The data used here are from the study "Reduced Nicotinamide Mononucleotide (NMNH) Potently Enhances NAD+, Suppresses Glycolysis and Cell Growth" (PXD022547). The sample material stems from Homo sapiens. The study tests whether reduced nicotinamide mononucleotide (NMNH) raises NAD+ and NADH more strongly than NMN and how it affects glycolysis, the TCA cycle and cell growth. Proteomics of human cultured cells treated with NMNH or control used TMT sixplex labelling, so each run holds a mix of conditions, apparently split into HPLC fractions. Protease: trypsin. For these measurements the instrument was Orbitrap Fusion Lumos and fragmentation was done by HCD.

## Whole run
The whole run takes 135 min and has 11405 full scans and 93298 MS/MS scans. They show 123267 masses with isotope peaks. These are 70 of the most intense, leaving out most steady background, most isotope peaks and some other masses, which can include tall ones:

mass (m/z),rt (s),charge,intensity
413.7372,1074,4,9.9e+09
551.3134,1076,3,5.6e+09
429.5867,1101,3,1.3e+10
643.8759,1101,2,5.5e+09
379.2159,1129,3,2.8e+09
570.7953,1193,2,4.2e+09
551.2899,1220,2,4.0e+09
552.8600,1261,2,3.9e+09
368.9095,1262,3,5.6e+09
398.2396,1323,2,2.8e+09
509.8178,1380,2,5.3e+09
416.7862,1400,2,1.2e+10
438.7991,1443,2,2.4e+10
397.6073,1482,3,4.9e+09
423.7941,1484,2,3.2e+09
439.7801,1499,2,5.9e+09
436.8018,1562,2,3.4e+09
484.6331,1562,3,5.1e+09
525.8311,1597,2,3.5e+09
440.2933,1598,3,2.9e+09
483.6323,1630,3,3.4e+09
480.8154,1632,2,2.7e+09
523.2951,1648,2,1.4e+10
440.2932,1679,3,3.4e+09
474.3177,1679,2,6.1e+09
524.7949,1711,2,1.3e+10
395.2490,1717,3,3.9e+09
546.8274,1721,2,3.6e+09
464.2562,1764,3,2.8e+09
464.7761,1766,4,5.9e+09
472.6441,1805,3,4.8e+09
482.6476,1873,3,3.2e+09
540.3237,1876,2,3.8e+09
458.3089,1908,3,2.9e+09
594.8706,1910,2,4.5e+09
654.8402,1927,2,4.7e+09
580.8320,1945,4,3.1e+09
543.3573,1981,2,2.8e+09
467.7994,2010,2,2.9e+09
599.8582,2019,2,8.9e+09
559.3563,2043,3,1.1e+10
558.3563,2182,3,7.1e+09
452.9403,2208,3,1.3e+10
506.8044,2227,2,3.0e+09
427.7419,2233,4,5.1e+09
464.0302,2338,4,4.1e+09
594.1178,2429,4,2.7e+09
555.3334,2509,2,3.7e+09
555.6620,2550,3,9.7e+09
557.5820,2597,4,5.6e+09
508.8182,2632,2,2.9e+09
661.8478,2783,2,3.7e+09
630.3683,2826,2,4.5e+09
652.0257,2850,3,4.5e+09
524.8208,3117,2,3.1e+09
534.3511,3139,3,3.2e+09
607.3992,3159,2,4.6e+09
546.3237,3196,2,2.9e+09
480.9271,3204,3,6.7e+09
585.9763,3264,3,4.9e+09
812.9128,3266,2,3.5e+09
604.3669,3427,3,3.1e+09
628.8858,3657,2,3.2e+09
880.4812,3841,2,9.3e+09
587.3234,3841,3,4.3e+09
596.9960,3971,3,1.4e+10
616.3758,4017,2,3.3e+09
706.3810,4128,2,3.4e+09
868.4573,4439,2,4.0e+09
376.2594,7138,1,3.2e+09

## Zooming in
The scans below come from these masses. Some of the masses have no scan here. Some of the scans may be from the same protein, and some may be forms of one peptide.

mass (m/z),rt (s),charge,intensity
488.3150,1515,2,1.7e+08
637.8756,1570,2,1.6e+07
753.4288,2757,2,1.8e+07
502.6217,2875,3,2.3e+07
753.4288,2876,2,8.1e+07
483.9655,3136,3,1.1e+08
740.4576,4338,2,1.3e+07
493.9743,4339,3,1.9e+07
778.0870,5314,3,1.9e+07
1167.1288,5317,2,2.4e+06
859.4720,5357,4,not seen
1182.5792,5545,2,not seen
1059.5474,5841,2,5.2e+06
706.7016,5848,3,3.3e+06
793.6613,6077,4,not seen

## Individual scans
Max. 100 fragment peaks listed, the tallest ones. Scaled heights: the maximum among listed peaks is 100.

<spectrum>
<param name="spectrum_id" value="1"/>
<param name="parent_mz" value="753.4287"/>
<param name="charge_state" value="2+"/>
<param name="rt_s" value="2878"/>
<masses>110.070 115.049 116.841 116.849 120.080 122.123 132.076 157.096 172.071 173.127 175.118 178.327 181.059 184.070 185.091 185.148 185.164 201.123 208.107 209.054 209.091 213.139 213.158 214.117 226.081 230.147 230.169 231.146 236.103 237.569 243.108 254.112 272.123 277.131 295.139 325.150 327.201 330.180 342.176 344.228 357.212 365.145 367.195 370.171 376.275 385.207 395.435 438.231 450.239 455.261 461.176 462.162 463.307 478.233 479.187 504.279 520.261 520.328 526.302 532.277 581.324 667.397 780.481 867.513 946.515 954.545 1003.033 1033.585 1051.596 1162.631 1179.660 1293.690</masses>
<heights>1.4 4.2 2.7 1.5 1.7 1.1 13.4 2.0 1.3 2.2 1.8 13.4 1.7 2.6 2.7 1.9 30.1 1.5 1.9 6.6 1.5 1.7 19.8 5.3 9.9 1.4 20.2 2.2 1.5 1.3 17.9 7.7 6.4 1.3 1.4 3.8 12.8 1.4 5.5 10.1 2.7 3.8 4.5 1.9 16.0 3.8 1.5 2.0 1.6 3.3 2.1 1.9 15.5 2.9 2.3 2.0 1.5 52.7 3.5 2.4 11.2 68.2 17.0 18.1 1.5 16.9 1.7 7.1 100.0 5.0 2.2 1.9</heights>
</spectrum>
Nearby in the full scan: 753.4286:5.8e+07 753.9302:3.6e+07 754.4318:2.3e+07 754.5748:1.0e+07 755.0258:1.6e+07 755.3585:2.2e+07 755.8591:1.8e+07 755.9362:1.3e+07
Fragment matches: 120.080 [immonium F] | 157.096 [int. PS-CO] | 173.127 [int. SL-CO] | 185.091 [int. PS] | 185.164 [a2+] | 201.123 [int. SL] | 213.158 [b2+] | 214.117 [int. VN] | 230.169 [whole tag] | 243.108 [int. NQ] | 254.112 [int. PSS-H2O] | 272.123 [int. PSS] | 327.201 [b3+] | 342.176 [int. VNQ] | 376.275 [y1+] | 385.207 [int. PSSL] | 438.231 [b4-NH3+] | 455.261 [b4+] | 463.307 [y2+] | 520.328 [y3+] | 526.302 [y8++] | 532.277 [int. PSSLF] | 581.324 [y9-H2O++] | 667.397 [y4+] | 780.481 [y5+] | 867.513 [y6+] | 954.545 [y7+] | 1033.585 [y8-H2O+] | 1051.596 [y8+] | 1162.631 [y9-NH3+] | 1179.660 [y9+] | 1293.690 [y10+]
Match: IVNQPSSLFGSK[TMT6plex]
Confidence: 99%
Not ruled out: -

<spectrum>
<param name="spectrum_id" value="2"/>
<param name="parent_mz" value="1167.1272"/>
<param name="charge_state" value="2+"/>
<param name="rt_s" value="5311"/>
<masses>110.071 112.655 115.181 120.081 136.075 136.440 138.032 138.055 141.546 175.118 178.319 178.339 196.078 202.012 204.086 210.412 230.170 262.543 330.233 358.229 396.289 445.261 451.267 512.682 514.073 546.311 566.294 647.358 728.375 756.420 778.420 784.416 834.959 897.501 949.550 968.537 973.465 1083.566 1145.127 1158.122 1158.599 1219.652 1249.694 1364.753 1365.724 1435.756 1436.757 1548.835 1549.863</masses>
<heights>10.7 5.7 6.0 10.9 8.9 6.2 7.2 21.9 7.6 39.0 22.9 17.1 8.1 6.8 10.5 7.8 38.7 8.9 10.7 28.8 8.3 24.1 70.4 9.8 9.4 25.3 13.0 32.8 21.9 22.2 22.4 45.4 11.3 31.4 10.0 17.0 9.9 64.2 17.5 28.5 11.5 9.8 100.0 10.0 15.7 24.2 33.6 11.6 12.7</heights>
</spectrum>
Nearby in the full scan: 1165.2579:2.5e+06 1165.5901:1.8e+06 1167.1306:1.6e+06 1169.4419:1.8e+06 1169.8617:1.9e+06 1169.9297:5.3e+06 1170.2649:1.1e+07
Fragment matches: 110.071 [immonium H] | 120.081 [immonium F] | 136.075 [immonium Y] | 175.118 [y1+] | 230.170 [whole tag] | 330.233 [a1+] | 358.229 [b1+] | 445.261 [b2+] | 451.267 [y3+] | 546.311 [b3+] | 566.294 [y4+] | 647.358 [b4+] | 728.375 [b12++] | 756.420 [a5+] | 784.416 [b5+] | 897.501 [b6+] | 968.537 [b7+] | 1083.566 [b8+] | 1158.122 [p-NH3++] | 1249.694 [y11+] | 1435.756 [y13+] | 1436.757 [y13+ iso1] | 1548.835 [y14+]
Match: [TMT6plex]-QSTTHLADGPFAVLVDYIR with an M+1 precursor
Confidence: 99%
Not ruled out: -

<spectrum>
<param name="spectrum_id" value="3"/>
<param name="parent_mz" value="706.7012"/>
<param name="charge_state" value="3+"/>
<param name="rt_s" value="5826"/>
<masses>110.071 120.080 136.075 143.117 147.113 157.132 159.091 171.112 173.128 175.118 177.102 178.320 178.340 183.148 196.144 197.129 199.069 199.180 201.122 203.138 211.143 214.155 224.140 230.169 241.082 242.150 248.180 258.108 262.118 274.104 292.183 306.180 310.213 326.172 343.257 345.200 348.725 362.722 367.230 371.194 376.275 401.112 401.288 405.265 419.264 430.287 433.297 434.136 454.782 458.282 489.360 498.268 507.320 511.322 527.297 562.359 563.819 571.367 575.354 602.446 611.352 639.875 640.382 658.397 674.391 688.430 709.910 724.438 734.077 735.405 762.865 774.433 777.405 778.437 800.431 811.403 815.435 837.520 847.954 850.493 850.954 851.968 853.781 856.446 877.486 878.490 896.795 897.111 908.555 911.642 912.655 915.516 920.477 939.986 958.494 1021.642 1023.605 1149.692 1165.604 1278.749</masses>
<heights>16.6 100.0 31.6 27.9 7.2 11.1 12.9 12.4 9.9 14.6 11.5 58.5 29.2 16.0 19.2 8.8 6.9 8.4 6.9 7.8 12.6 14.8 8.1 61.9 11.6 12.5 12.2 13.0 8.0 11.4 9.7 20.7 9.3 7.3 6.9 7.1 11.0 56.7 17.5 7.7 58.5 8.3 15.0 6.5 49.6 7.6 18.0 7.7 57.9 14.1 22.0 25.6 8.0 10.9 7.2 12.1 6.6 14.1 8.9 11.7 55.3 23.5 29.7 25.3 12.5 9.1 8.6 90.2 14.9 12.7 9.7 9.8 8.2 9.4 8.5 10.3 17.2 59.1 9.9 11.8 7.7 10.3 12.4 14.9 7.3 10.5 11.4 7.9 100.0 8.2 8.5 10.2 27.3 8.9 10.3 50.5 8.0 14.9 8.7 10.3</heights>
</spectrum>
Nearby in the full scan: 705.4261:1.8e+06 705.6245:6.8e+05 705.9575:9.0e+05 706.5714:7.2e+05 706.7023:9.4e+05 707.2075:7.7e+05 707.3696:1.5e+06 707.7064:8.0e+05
Fragment matches: 110.071 [immonium H] | 120.080 [immonium F] | 143.117 [int. GL-CO] | 171.112 [int. GL] | 203.138 [y2+] | 230.169 [whole tag] | 242.150 [y3-H2O+] | 258.108 [int. QE] | 262.118 [int. GFG] | 274.104 [int. SEG] | 306.180 [b3++] | 362.722 [b4++] | 367.230 [b1+] | 371.194 [int. IQE] | 419.264 [b5++] | 434.136 [int. C[Carbamidomethyl]SEG] | 454.782 [b6++] | 498.268 [b2+] | 511.322 [b7++] | 575.354 [b8++] | 611.352 [b3+] | 639.875 [b9++] | 640.382 [b9++ iso1] | 724.438 [b4+] | 837.520 [b5+] | 856.446 [b13++] | 908.555 [b6+] | 958.494 [b15++] | 1021.642 [b7+] | 1149.692 [b8+] | 1278.749 [b9+]
Match: [TMT6plex]-HMLLLAIQEC[Carbamidomethyl]SEGFGLA
Confidence: 99%
Not ruled out: -

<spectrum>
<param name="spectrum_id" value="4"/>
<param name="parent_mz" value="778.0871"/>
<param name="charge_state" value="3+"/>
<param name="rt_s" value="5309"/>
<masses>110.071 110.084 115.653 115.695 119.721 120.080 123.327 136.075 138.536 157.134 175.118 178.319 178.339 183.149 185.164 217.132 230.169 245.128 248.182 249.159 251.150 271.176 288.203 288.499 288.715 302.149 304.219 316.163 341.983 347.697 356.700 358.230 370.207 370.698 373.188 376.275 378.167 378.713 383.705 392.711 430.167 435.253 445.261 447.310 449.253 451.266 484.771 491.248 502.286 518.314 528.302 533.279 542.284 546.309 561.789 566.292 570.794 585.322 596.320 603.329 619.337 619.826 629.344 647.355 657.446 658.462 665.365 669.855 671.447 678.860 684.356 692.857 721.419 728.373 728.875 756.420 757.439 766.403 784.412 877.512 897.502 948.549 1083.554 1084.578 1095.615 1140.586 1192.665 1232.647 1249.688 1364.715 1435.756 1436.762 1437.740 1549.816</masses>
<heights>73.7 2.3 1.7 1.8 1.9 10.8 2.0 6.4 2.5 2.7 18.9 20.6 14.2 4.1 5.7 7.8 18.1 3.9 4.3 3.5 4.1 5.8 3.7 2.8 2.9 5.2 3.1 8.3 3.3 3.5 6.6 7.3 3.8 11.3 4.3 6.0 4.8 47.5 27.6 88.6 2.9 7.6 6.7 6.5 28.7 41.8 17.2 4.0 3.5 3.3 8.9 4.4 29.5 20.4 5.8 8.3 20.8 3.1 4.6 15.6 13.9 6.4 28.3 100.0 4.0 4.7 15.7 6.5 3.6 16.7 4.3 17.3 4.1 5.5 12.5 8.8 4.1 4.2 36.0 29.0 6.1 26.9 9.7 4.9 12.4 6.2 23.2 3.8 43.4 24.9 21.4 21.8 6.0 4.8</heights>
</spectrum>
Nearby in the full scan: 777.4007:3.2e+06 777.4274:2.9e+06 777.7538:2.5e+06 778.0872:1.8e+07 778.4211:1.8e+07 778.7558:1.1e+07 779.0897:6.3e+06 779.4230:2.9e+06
Fragment matches: 110.071 [immonium H] | 120.080 [immonium F] | 136.075 [immonium Y] | 175.118 [y1+] | 217.132 [int. PF-CO] | 230.169 [whole tag] | 245.128 [int. PF] | 251.150 [int. HL] | 271.176 [y2-NH3+] | 288.203 [y2+] | 302.149 [int. GPF] | 316.163 [int. PFA] | 358.230 [b1+] | 373.188 [int. GPFA] | 378.167 [int. VDY] | 383.705 [b5-H2O++] | 392.711 [b5++] | 445.261 [b2+] | 449.253 [b6++] | 451.266 [y3+] | 484.771 [b7++] | 491.248 [int. LVDY] | 518.314 [a3+] | 528.302 [b3-H2O+] | 533.279 [b8-H2O++] | 542.284 [b8++] | 546.309 [b3+] | 561.789 [b9-H2O++] | 566.292 [y4+] | 570.794 [b9++] | 596.320 [y16+++] | 629.344 [b4-H2O+] | 647.355 [b4+] | 665.365 [y5+] | 692.857 [b11++] | 728.373 [b12++] | 756.420 [a5+] | 766.403 [b5-H2O+] | 784.412 [b5+] | 877.512 [y7+] | 897.502 [b6+] | 948.549 [y8+] | 1083.554 [b8+] | 1095.615 [y9+] | 1140.586 [b9+] | 1192.665 [y10+] | 1249.688 [y11+] | 1364.715 [y12+] | 1435.756 [y13+] | 1436.762 [y13+ iso1] | 1437.740 [b12-H2O+]
Match: [TMT6plex]-QSTTHLADGPFAVLVDYIR
Confidence: 99%
Not ruled out: -

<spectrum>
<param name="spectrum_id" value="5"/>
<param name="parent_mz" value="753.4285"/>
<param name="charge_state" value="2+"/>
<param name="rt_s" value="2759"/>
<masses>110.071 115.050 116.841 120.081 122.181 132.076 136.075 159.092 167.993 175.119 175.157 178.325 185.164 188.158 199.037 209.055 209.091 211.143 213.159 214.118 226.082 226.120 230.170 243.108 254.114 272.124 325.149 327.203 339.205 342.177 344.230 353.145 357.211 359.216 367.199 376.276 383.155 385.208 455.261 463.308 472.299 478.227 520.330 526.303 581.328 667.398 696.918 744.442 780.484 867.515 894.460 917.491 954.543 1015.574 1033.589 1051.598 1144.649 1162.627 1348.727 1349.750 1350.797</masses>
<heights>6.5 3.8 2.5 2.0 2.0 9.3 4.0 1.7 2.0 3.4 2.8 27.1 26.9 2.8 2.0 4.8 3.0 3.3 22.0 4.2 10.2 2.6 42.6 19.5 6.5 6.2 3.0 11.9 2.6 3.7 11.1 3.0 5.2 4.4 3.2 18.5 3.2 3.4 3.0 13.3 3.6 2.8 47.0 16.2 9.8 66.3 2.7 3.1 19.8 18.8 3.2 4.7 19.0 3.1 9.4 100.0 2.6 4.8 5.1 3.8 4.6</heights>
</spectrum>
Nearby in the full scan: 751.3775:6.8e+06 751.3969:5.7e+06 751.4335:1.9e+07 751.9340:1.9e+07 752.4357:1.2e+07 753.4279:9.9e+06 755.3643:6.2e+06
The same precursor as scan 1, but 2 min earlier. Recurring here: scan 1's y2+, y3+, y4+, y5+, y6+, y7+, y8+ and y8++.
Fragment matches: 120.081 [immonium F] | 185.164 [a2+] | 213.159 [b2+] | 214.118 [int. VN] | 226.120 [int. QP] | 230.170 [whole tag] | 243.108 [int. NQ] | 254.114 [int. PSS-H2O] | 272.124 [int. PSS] | 327.203 [b3+] | 342.177 [int. VNQ] | 376.276 [y1+] | 385.208 [int. PSSL] | 455.261 [b4+] | 463.308 [y2+] | 520.330 [y3+] | 526.303 [y8++] | 581.328 [y9-H2O++] | 667.398 [y4+] | 780.484 [y5+] | 867.515 [y6+] | 954.543 [y7+] | 1033.589 [y8-H2O+] | 1051.598 [y8+] | 1162.627 [y9-NH3+]
Match: IVNQPSSLFGSK[TMT6plex]
Confidence: 99%
Not ruled out: -

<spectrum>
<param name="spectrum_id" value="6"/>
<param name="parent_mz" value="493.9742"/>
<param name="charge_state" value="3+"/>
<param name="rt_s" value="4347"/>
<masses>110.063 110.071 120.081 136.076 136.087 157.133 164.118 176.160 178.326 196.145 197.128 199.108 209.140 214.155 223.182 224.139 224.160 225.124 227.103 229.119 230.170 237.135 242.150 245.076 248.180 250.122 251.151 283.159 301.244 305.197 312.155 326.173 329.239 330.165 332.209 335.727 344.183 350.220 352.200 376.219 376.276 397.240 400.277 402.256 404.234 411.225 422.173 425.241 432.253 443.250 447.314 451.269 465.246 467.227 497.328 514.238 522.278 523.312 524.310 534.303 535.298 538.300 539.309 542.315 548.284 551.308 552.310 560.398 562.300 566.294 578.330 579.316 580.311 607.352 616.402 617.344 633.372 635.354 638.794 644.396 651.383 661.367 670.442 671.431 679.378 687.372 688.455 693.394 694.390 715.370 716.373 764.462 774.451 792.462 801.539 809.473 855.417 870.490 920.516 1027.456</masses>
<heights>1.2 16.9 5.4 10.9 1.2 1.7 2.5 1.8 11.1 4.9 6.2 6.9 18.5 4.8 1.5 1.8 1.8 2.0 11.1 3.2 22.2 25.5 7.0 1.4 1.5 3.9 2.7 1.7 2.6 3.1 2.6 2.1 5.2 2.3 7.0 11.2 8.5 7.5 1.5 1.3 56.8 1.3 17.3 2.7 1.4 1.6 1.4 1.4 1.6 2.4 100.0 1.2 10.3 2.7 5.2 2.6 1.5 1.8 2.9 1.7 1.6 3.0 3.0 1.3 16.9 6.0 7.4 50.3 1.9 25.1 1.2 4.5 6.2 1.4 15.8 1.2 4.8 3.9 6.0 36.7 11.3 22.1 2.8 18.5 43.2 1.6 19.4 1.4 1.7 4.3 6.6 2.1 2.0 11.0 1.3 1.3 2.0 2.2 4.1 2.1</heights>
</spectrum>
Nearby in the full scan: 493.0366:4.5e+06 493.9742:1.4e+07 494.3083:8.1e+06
Fragment matches: 110.063 [b2-H2O++] | 110.071 [immonium H] | 209.140 [a2+] | 214.155 [int. IQ-CO] | 224.160 [y2++] | 229.119 [int. LD] | 230.170 [whole tag] | 237.135 [b2+] | 242.150 [int. IQ] | 312.155 [int. LDT-H2O] | 330.165 [int. LDT] | 332.209 [b3-H2O+] | 350.220 [b3+] | 376.276 [y1+] | 443.250 [int. LDTL] | 447.314 [y2+] | 465.246 [b4+] | 538.300 [a5+] | 548.284 [b5-H2O+] | 560.398 [y3+] | 566.294 [b5+] | 651.383 [a6+] | 661.367 [b6-H2O+] | 670.442 [y4-H2O+] | 671.431 [y4-NH3+] | 679.378 [b6+] | 688.455 [y4+] | 764.462 [a7+] | 774.451 [b7-H2O+] | 792.462 [b7+] | 801.539 [y5+] | 920.516 [b8+]
Match: HVLDTLIQLAK[TMT6plex]
Confidence: 99%
Not ruled out: -

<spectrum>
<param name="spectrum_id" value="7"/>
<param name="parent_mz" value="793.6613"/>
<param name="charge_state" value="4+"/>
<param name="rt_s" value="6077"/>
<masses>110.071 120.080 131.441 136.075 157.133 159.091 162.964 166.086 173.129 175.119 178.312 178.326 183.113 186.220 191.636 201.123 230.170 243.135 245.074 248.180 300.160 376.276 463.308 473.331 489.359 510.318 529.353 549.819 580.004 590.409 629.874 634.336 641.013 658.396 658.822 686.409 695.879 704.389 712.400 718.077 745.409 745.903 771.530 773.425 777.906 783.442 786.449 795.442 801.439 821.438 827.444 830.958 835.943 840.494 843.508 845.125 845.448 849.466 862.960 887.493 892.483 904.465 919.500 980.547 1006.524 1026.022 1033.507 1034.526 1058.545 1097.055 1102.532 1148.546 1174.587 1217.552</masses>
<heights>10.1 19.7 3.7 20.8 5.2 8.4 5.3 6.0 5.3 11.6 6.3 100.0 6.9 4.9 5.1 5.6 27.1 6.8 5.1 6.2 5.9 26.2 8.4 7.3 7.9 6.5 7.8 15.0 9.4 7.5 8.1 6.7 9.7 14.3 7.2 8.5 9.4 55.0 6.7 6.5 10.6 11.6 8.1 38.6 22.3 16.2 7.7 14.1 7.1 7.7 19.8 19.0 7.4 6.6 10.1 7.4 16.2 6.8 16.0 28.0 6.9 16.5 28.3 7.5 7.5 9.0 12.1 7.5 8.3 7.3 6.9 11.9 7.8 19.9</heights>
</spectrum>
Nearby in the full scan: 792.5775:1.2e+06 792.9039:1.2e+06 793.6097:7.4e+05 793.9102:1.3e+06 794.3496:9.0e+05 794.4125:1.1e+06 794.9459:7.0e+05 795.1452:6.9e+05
Fragment matches: 175.119 [y1+] | 230.170 [whole tag] | 529.353 [b3+] | 549.819 [y10++] | 658.396 [b4+] | 695.879 [y13-NH3++] | 704.389 [y13++] | 745.903 [y14-CH4SO++] | 773.425 [b5+] | 777.906 [y14++] | 795.442 [y15-CH4SO++] | 827.444 [y15++] | 830.958 [y16-CH4SO++] | 862.960 [y16++] | 904.465 [b6+] | 919.500 [y17++] | 1033.507 [b7+] | 1217.552 [b9-H2O+]
Match: [TMT6plex]-SVLEDMEDSVLAVM[Oxidation]PPDIAAEAQALRR
Confidence: 99%
Not ruled out: -

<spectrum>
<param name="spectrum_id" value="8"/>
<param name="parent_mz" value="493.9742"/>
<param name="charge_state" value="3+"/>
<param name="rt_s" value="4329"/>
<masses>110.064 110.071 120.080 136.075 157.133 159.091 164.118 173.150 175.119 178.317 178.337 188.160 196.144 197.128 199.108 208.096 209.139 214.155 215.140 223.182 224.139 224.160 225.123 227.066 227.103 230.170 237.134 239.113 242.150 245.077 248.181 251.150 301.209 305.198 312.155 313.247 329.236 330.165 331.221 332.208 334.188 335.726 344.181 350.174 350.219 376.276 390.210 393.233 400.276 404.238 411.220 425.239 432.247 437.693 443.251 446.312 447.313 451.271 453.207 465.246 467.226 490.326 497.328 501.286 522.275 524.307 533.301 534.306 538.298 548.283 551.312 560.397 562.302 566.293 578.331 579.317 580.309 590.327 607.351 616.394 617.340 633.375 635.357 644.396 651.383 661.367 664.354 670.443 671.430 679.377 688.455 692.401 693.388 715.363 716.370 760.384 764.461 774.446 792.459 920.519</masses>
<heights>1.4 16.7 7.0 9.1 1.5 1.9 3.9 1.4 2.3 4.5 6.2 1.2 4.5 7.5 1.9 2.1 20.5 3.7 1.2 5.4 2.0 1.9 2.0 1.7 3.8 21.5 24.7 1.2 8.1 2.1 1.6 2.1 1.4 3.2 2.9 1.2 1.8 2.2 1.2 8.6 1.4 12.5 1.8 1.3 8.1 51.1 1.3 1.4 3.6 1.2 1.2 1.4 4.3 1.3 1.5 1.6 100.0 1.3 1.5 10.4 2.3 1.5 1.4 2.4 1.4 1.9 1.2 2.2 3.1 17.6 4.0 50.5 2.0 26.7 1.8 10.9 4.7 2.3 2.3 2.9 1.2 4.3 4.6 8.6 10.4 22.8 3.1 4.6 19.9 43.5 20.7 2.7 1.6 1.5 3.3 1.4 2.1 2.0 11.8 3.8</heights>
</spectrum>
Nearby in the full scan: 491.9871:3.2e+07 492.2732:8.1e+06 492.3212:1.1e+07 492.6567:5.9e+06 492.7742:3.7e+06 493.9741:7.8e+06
The same precursor as scan 6 and at about the same time. The peaks in common include scan 6's b6+, b7+, b8+, y1+, y2+, y2++, y3+ and y4+.
Fragment matches: 110.064 [b2-H2O++] | 110.071 [immonium H] | 197.128 [int. TL-H2O] | 209.139 [a2+] | 214.155 [int. IQ-CO] | 215.140 [int. TL] | 224.160 [y2++] | 230.170 [whole tag] | 237.134 [b2+] | 242.150 [int. IQ] | 312.155 [int. LDT-H2O] | 330.165 [int. LDT] | 332.208 [b3-H2O+] | 350.219 [b3+] | 376.276 [y1+] | 443.251 [int. LDTL] | 447.313 [y2+] | 465.246 [b4+] | 538.298 [a5+] | 548.283 [b5-H2O+] | 560.397 [y3+] | 566.293 [b5+] | 651.383 [a6+] | 661.367 [b6-H2O+] | 670.443 [y4-H2O+] | 671.430 [y4-NH3+] | 679.377 [b6+] | 688.455 [y4+] | 764.461 [a7+] | 774.446 [b7-H2O+] | 792.459 [b7+] | 920.519 [b8+]
Match: HVLDTLIQLAK[TMT6plex]
Confidence: 99%
Not ruled out: -

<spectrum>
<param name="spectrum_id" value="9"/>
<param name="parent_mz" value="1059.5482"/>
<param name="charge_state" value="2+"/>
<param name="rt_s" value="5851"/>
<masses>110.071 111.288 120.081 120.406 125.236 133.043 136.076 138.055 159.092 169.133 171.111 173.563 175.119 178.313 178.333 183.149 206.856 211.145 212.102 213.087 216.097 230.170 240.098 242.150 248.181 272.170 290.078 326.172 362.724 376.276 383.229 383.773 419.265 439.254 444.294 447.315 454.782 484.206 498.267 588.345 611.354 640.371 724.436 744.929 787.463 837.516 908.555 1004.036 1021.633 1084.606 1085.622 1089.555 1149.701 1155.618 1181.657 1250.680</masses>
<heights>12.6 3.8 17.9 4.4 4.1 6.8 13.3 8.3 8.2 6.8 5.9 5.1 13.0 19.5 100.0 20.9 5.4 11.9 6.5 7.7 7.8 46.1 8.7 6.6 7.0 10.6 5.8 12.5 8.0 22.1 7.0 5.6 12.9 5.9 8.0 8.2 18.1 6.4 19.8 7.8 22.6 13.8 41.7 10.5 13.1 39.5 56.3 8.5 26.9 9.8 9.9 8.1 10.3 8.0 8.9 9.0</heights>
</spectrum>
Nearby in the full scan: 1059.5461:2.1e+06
The same neutral mass as scan 3, in a different charge state and at about the same time. Recurring here: that scan's b2+, b3+, b4+, b5+, b6+, b7+ and b8+.
Fragment matches: 110.071 [immonium H] | 120.081 [immonium F] | 133.043 [immonium C(cam)] | 230.170 [whole tag] | 242.150 [y3-H2O+] | 498.267 [b2+] | 611.354 [b3+] | 724.436 [b4+] | 837.516 [b5+] | 908.555 [b6+] | 1021.633 [b7+] | 1149.701 [b8+]
Match: [TMT6plex]-HMLLLAIQEC[Carbamidomethyl]SEGFGLA
Confidence: 90%
Not ruled out: -

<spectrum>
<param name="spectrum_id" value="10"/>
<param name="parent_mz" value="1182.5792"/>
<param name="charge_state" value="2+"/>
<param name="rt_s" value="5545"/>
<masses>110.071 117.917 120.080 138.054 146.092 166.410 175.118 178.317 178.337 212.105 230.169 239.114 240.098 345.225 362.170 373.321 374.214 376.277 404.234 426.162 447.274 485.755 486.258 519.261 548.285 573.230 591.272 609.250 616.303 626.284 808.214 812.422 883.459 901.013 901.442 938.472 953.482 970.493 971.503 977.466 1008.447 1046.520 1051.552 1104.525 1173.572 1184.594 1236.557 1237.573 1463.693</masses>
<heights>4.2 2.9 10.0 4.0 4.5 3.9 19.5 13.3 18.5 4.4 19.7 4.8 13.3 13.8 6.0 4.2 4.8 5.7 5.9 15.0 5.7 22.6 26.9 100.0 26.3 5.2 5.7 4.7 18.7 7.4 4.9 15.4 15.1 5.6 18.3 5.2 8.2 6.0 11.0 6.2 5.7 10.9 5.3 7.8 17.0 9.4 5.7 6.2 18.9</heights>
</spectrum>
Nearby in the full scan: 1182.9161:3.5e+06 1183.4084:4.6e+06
Fragment matches: 175.118 [y1+] | 230.169 [whole tag] | 404.234 [b2+] | 519.261 [b3+] | 548.285 [y4+] | 616.303 [b4+] | 901.442 [b7+] | 977.466 [y9+] | 1173.572 [p-H2O++] | 1463.693 [y14+]
Match: [TMT6plex]-SSDPLGDTASNLGSAVDELMR
Confidence: 90%
Not ruled out: -

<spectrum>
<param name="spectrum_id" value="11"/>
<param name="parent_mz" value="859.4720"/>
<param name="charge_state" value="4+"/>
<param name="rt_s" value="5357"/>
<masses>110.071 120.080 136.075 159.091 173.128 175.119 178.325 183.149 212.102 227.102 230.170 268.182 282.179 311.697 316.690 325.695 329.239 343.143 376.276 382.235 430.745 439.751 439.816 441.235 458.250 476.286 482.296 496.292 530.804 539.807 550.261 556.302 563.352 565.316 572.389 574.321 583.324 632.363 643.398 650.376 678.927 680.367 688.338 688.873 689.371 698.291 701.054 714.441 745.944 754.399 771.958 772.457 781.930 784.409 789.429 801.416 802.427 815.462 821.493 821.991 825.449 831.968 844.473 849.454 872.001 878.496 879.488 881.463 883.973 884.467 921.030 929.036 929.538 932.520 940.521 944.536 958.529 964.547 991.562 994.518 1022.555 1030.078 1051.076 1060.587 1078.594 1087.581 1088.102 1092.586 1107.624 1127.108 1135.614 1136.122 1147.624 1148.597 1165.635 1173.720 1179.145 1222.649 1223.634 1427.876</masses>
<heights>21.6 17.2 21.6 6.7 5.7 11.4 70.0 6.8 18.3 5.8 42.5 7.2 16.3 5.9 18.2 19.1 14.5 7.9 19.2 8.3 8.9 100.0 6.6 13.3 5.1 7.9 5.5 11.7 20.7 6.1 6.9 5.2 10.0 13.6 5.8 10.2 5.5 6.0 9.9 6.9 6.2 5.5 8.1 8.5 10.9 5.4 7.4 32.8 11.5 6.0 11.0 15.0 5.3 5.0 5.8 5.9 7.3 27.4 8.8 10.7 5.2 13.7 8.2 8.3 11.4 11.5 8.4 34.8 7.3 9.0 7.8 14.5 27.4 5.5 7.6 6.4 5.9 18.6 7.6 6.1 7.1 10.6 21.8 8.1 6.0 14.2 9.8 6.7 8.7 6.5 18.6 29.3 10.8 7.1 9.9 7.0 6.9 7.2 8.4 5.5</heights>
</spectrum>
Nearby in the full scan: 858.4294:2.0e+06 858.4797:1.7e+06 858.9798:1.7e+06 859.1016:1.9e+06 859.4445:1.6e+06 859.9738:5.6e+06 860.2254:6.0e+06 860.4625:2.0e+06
Fragment matches: 110.071 [immonium H] | 175.119 [y1+] | 212.102 [int. PN] | 230.170 [whole tag] | 282.179 [b3++] | 316.690 [b4-H2O++] | 325.695 [b4++] | 329.239 [b1+] | 343.143 [int. PNM] | 382.235 [b5++] | 430.745 [b6-H2O++] | 439.751 [b6++] | 441.235 [int. PLET] | 476.286 [y4+] | 496.292 [b7++] | 530.804 [b8-H2O++] | 539.807 [b8++] | 550.261 [int. PHSLD] | 563.352 [b3+] | 574.321 [b9-H2O++] | 583.324 [b9++] | 632.363 [b4-H2O+] | 643.398 [y9++] | 650.376 [b4+] | 678.927 [y10++] | 680.367 [b11-NH3++] | 688.873 [b11++] | 689.371 [b11++ iso1] | 714.441 [y11++] | 754.399 [b12++] | 771.958 [y12++] | 772.457 [y12++ iso1] | 815.462 [y7+] | 821.493 [y13++] | 821.991 [y13++ iso1] | 872.001 [y14++] | 878.496 [b6+] | 929.036 [y15++] | 929.538 [y15++ iso1] | 964.547 [y16++] | 991.562 [b7+] | 1030.078 [y17++] | 1060.587 [b8-H2O+] | 1078.594 [b8+] | 1087.581 [b27+++] | 1127.108 [y19-NH3++] | 1135.614 [y19++] | 1136.122 [y19++ iso1] | 1147.624 [b9-H2O+] | 1165.635 [b9+] | 1179.145 [y20++] | 1222.649 [y21++] | 1427.876 [y11+]
Match: [TMT6plex]-VPHSLDLSSPNMANTVN[Deamidated]AALK[TMT6plex]PLETLSR
Confidence: 98%
Not ruled out: -

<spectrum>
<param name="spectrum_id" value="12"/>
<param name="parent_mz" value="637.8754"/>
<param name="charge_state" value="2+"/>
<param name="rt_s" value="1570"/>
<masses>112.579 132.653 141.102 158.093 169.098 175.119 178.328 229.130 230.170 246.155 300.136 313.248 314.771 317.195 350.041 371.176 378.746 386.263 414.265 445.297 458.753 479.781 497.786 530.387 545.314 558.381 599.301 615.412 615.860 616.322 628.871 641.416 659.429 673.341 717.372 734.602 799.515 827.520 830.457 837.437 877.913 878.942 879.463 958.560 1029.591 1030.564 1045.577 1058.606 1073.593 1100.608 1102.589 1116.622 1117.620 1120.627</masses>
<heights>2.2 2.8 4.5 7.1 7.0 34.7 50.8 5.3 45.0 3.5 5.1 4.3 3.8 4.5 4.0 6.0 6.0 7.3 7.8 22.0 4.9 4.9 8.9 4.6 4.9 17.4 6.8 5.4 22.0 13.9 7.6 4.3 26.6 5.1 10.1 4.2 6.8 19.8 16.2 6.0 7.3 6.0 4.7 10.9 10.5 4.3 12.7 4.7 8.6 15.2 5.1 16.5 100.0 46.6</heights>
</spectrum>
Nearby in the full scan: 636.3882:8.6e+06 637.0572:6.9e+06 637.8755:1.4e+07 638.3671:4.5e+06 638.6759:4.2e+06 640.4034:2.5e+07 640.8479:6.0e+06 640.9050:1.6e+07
Fragment matches: 158.093 [y1-NH3+] | 175.119 [y1+] | 229.130 [y2-NH3+] | 230.170 [whole tag] | 246.155 [y2+] | 300.136 [int. PAM] | 317.195 [y3+] | 371.176 [int. PAMA] | 378.746 [b5++] | 414.265 [b6++] | 445.297 [b2+] | 479.781 [b7++] | 530.387 [a3+] | 558.381 [b3+] | 599.301 [y6-NH3+] | 616.322 [y6+] | 628.871 [p-H2O++] | 641.416 [b4-H2O+] | 659.429 [b4+] | 717.372 [y7+] | 827.520 [b6+] | 830.457 [y8+] | 958.560 [b7+] | 1029.591 [b8+]
Match: SK[TMT6plex]ITPAMAAR
Confidence: 99%
Not ruled out: -

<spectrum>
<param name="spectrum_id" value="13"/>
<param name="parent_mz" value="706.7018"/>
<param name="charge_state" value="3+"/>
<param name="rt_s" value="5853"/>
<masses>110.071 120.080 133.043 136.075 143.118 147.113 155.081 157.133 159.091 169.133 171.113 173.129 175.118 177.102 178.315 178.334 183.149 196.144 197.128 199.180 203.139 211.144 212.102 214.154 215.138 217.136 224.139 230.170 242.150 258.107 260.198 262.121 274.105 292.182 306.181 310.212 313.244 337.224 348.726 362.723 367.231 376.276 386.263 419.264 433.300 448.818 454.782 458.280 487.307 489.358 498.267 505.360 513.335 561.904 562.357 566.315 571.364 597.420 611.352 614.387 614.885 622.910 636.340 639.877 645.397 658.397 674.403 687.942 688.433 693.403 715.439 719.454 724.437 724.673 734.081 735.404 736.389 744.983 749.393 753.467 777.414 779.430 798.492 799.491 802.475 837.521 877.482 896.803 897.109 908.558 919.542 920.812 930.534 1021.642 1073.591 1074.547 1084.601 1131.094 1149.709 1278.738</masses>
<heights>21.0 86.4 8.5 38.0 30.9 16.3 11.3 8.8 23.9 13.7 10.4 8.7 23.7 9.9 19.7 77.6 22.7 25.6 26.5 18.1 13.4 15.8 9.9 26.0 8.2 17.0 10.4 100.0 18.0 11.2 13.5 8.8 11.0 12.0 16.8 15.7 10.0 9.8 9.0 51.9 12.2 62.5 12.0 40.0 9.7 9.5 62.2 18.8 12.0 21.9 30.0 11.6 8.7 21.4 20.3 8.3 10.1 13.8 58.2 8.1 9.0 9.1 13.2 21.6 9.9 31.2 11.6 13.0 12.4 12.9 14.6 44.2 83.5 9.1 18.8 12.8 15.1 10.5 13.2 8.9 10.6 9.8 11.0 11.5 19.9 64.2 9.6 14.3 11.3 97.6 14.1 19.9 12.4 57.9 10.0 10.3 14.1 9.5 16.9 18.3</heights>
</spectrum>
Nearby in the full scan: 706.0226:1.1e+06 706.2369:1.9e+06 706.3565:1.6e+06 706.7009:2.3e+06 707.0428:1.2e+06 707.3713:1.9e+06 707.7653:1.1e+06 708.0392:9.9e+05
Same neutral mass as scan 9, in a different charge state and at about the same time. Recurring here: that scan's b2+, b3+, b4+, b5+, b6+, b7+ and b8+.
Fragment matches: 110.071 [immonium H] | 120.080 [immonium F] | 133.043 [immonium C(cam)] | 203.139 [y2+] | 230.170 [whole tag] | 242.150 [y3-H2O+] | 274.105 [int. SEG] | 306.181 [b3++] | 362.723 [b4++] | 367.231 [b1+] | 419.264 [b5++] | 454.782 [b6++] | 498.267 [b2+] | 611.352 [b3+] | 639.877 [b9++] | 724.437 [b4+] | 837.521 [b5+] | 908.558 [b6+] | 1021.642 [b7+] | 1149.709 [b8+] | 1278.738 [b9+]
Match: [TMT6plex]-HMLLLAIQEC[Carbamidomethyl]SEGFGLA
Confidence: 99%
Not ruled out: -

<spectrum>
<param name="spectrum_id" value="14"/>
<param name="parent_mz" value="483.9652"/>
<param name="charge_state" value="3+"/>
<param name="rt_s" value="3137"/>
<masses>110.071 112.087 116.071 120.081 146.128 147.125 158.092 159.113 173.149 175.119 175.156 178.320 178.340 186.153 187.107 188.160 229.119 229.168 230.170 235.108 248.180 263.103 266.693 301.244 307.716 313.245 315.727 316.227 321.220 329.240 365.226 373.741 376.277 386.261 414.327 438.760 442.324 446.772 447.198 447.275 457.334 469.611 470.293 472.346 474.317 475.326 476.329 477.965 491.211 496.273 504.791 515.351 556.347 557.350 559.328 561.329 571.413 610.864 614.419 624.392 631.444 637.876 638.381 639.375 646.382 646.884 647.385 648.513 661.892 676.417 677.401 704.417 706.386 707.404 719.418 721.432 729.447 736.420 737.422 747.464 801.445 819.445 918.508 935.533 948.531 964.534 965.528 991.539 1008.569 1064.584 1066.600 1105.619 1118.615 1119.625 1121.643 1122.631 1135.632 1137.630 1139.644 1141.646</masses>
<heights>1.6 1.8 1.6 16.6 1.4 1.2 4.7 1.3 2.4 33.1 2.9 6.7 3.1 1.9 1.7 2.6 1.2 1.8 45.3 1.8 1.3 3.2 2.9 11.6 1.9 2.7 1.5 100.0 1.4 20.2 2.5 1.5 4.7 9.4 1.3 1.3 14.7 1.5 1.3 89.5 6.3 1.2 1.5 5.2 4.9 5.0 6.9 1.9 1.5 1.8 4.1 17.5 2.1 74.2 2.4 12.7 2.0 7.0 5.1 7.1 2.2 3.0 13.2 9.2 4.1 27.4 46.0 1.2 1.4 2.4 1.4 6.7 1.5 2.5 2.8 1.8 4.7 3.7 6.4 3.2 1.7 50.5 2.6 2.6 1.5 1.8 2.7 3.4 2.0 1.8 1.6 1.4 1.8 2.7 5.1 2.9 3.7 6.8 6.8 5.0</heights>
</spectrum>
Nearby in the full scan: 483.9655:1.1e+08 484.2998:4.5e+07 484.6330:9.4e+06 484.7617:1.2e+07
Fragment matches: 112.087 [immonium R-NH3] | 120.081 [immonium F] | 158.092 [y1-NH3+] | 175.119 [y1+] | 229.119 [int. LD] | 230.170 [whole tag] | 235.108 [int. DF-CO] | 263.103 [int. DF] | 266.693 [y2++] | 301.244 [a1+] | 307.716 [y3-NH3++] | 316.227 [y3++] | 329.240 [b1+] | 365.226 [y4-NH3++] | 373.741 [y4++] | 414.327 [a2+] | 438.760 [y5-NH3++] | 442.324 [b2+] | 447.275 [y5++] | 457.334 [int. VK[TMT6plex]] | 477.965 [p-H2O+++] | 491.211 [int. LDFD] | 496.273 [y6-NH3++] | 504.791 [y6++] | 515.351 [y2-NH3+] | 557.350 [b3+] | 561.329 [y7++] | 614.419 [y3-NH3+] | 631.444 [y3+] | 704.417 [b4+] | 729.447 [y4-NH3+] | 801.445 [b5-H2O+] | 819.445 [b5+] | 918.508 [b6+] | 991.539 [y6-NH3+] | 1008.569 [y6+] | 1121.643 [y7+]
Match: [TMT6plex]-VLDFDVK[TMT6plex]R
Confidence: 99%
Not ruled out: -

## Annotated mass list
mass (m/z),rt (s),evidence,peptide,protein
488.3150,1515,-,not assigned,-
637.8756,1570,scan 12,SK[TMT6plex]ITPAMAAR,HUWE1
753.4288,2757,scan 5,IVNQPSSLFGSK[TMT6plex],HUWE1
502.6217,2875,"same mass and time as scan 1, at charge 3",IVNQPSSLFGSK[TMT6plex],HUWE1
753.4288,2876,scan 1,IVNQPSSLFGSK[TMT6plex],HUWE1
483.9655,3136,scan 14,[TMT6plex]-VLDFDVK[TMT6plex]R,HUWE1
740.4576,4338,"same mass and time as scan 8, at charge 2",HVLDTLIQLAK[TMT6plex],HUWE1
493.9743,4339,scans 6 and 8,HVLDTLIQLAK[TMT6plex],HUWE1
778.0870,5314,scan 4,[TMT6plex]-QSTTHLADGPFAVLVDYIR,HUWE1
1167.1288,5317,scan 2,[TMT6plex]-QSTTHLADGPFAVLVDYIR with an M+1 precursor,HUWE1
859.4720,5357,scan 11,[TMT6plex]-VPHSLDLSSPNMANTVN[Deamidated]AALK[TMT6plex]PLETLSR,HUWE1
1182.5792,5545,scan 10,[TMT6plex]-SSDPLGDTASNLGSAVDELMR,HUWE1
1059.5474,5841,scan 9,[TMT6plex]-HMLLLAIQEC[Carbamidomethyl]SEGFGLA,HUWE1
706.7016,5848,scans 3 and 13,[TMT6plex]-HMLLLAIQEC[Carbamidomethyl]SEGFGLA,HUWE1
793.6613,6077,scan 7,[TMT6plex]-SVLEDMEDSVLAVM[Oxidation]PPDIAAEAQALRR,HUWE1

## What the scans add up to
- Scans 1, 2, 3, 4, 5, 6, 7, 8, 9, 10, 11, 12, 13 and 14: 9 peptides of E3 ubiquitin-protein ligase HUWE1 (HUWE1, Q7Z6Z7). These scans cover residues 648-668, 1036-1045, 2228-2267, 3072-3098, 3335-3345, 3972-3998 and 4358-4374 of its 4374 residues.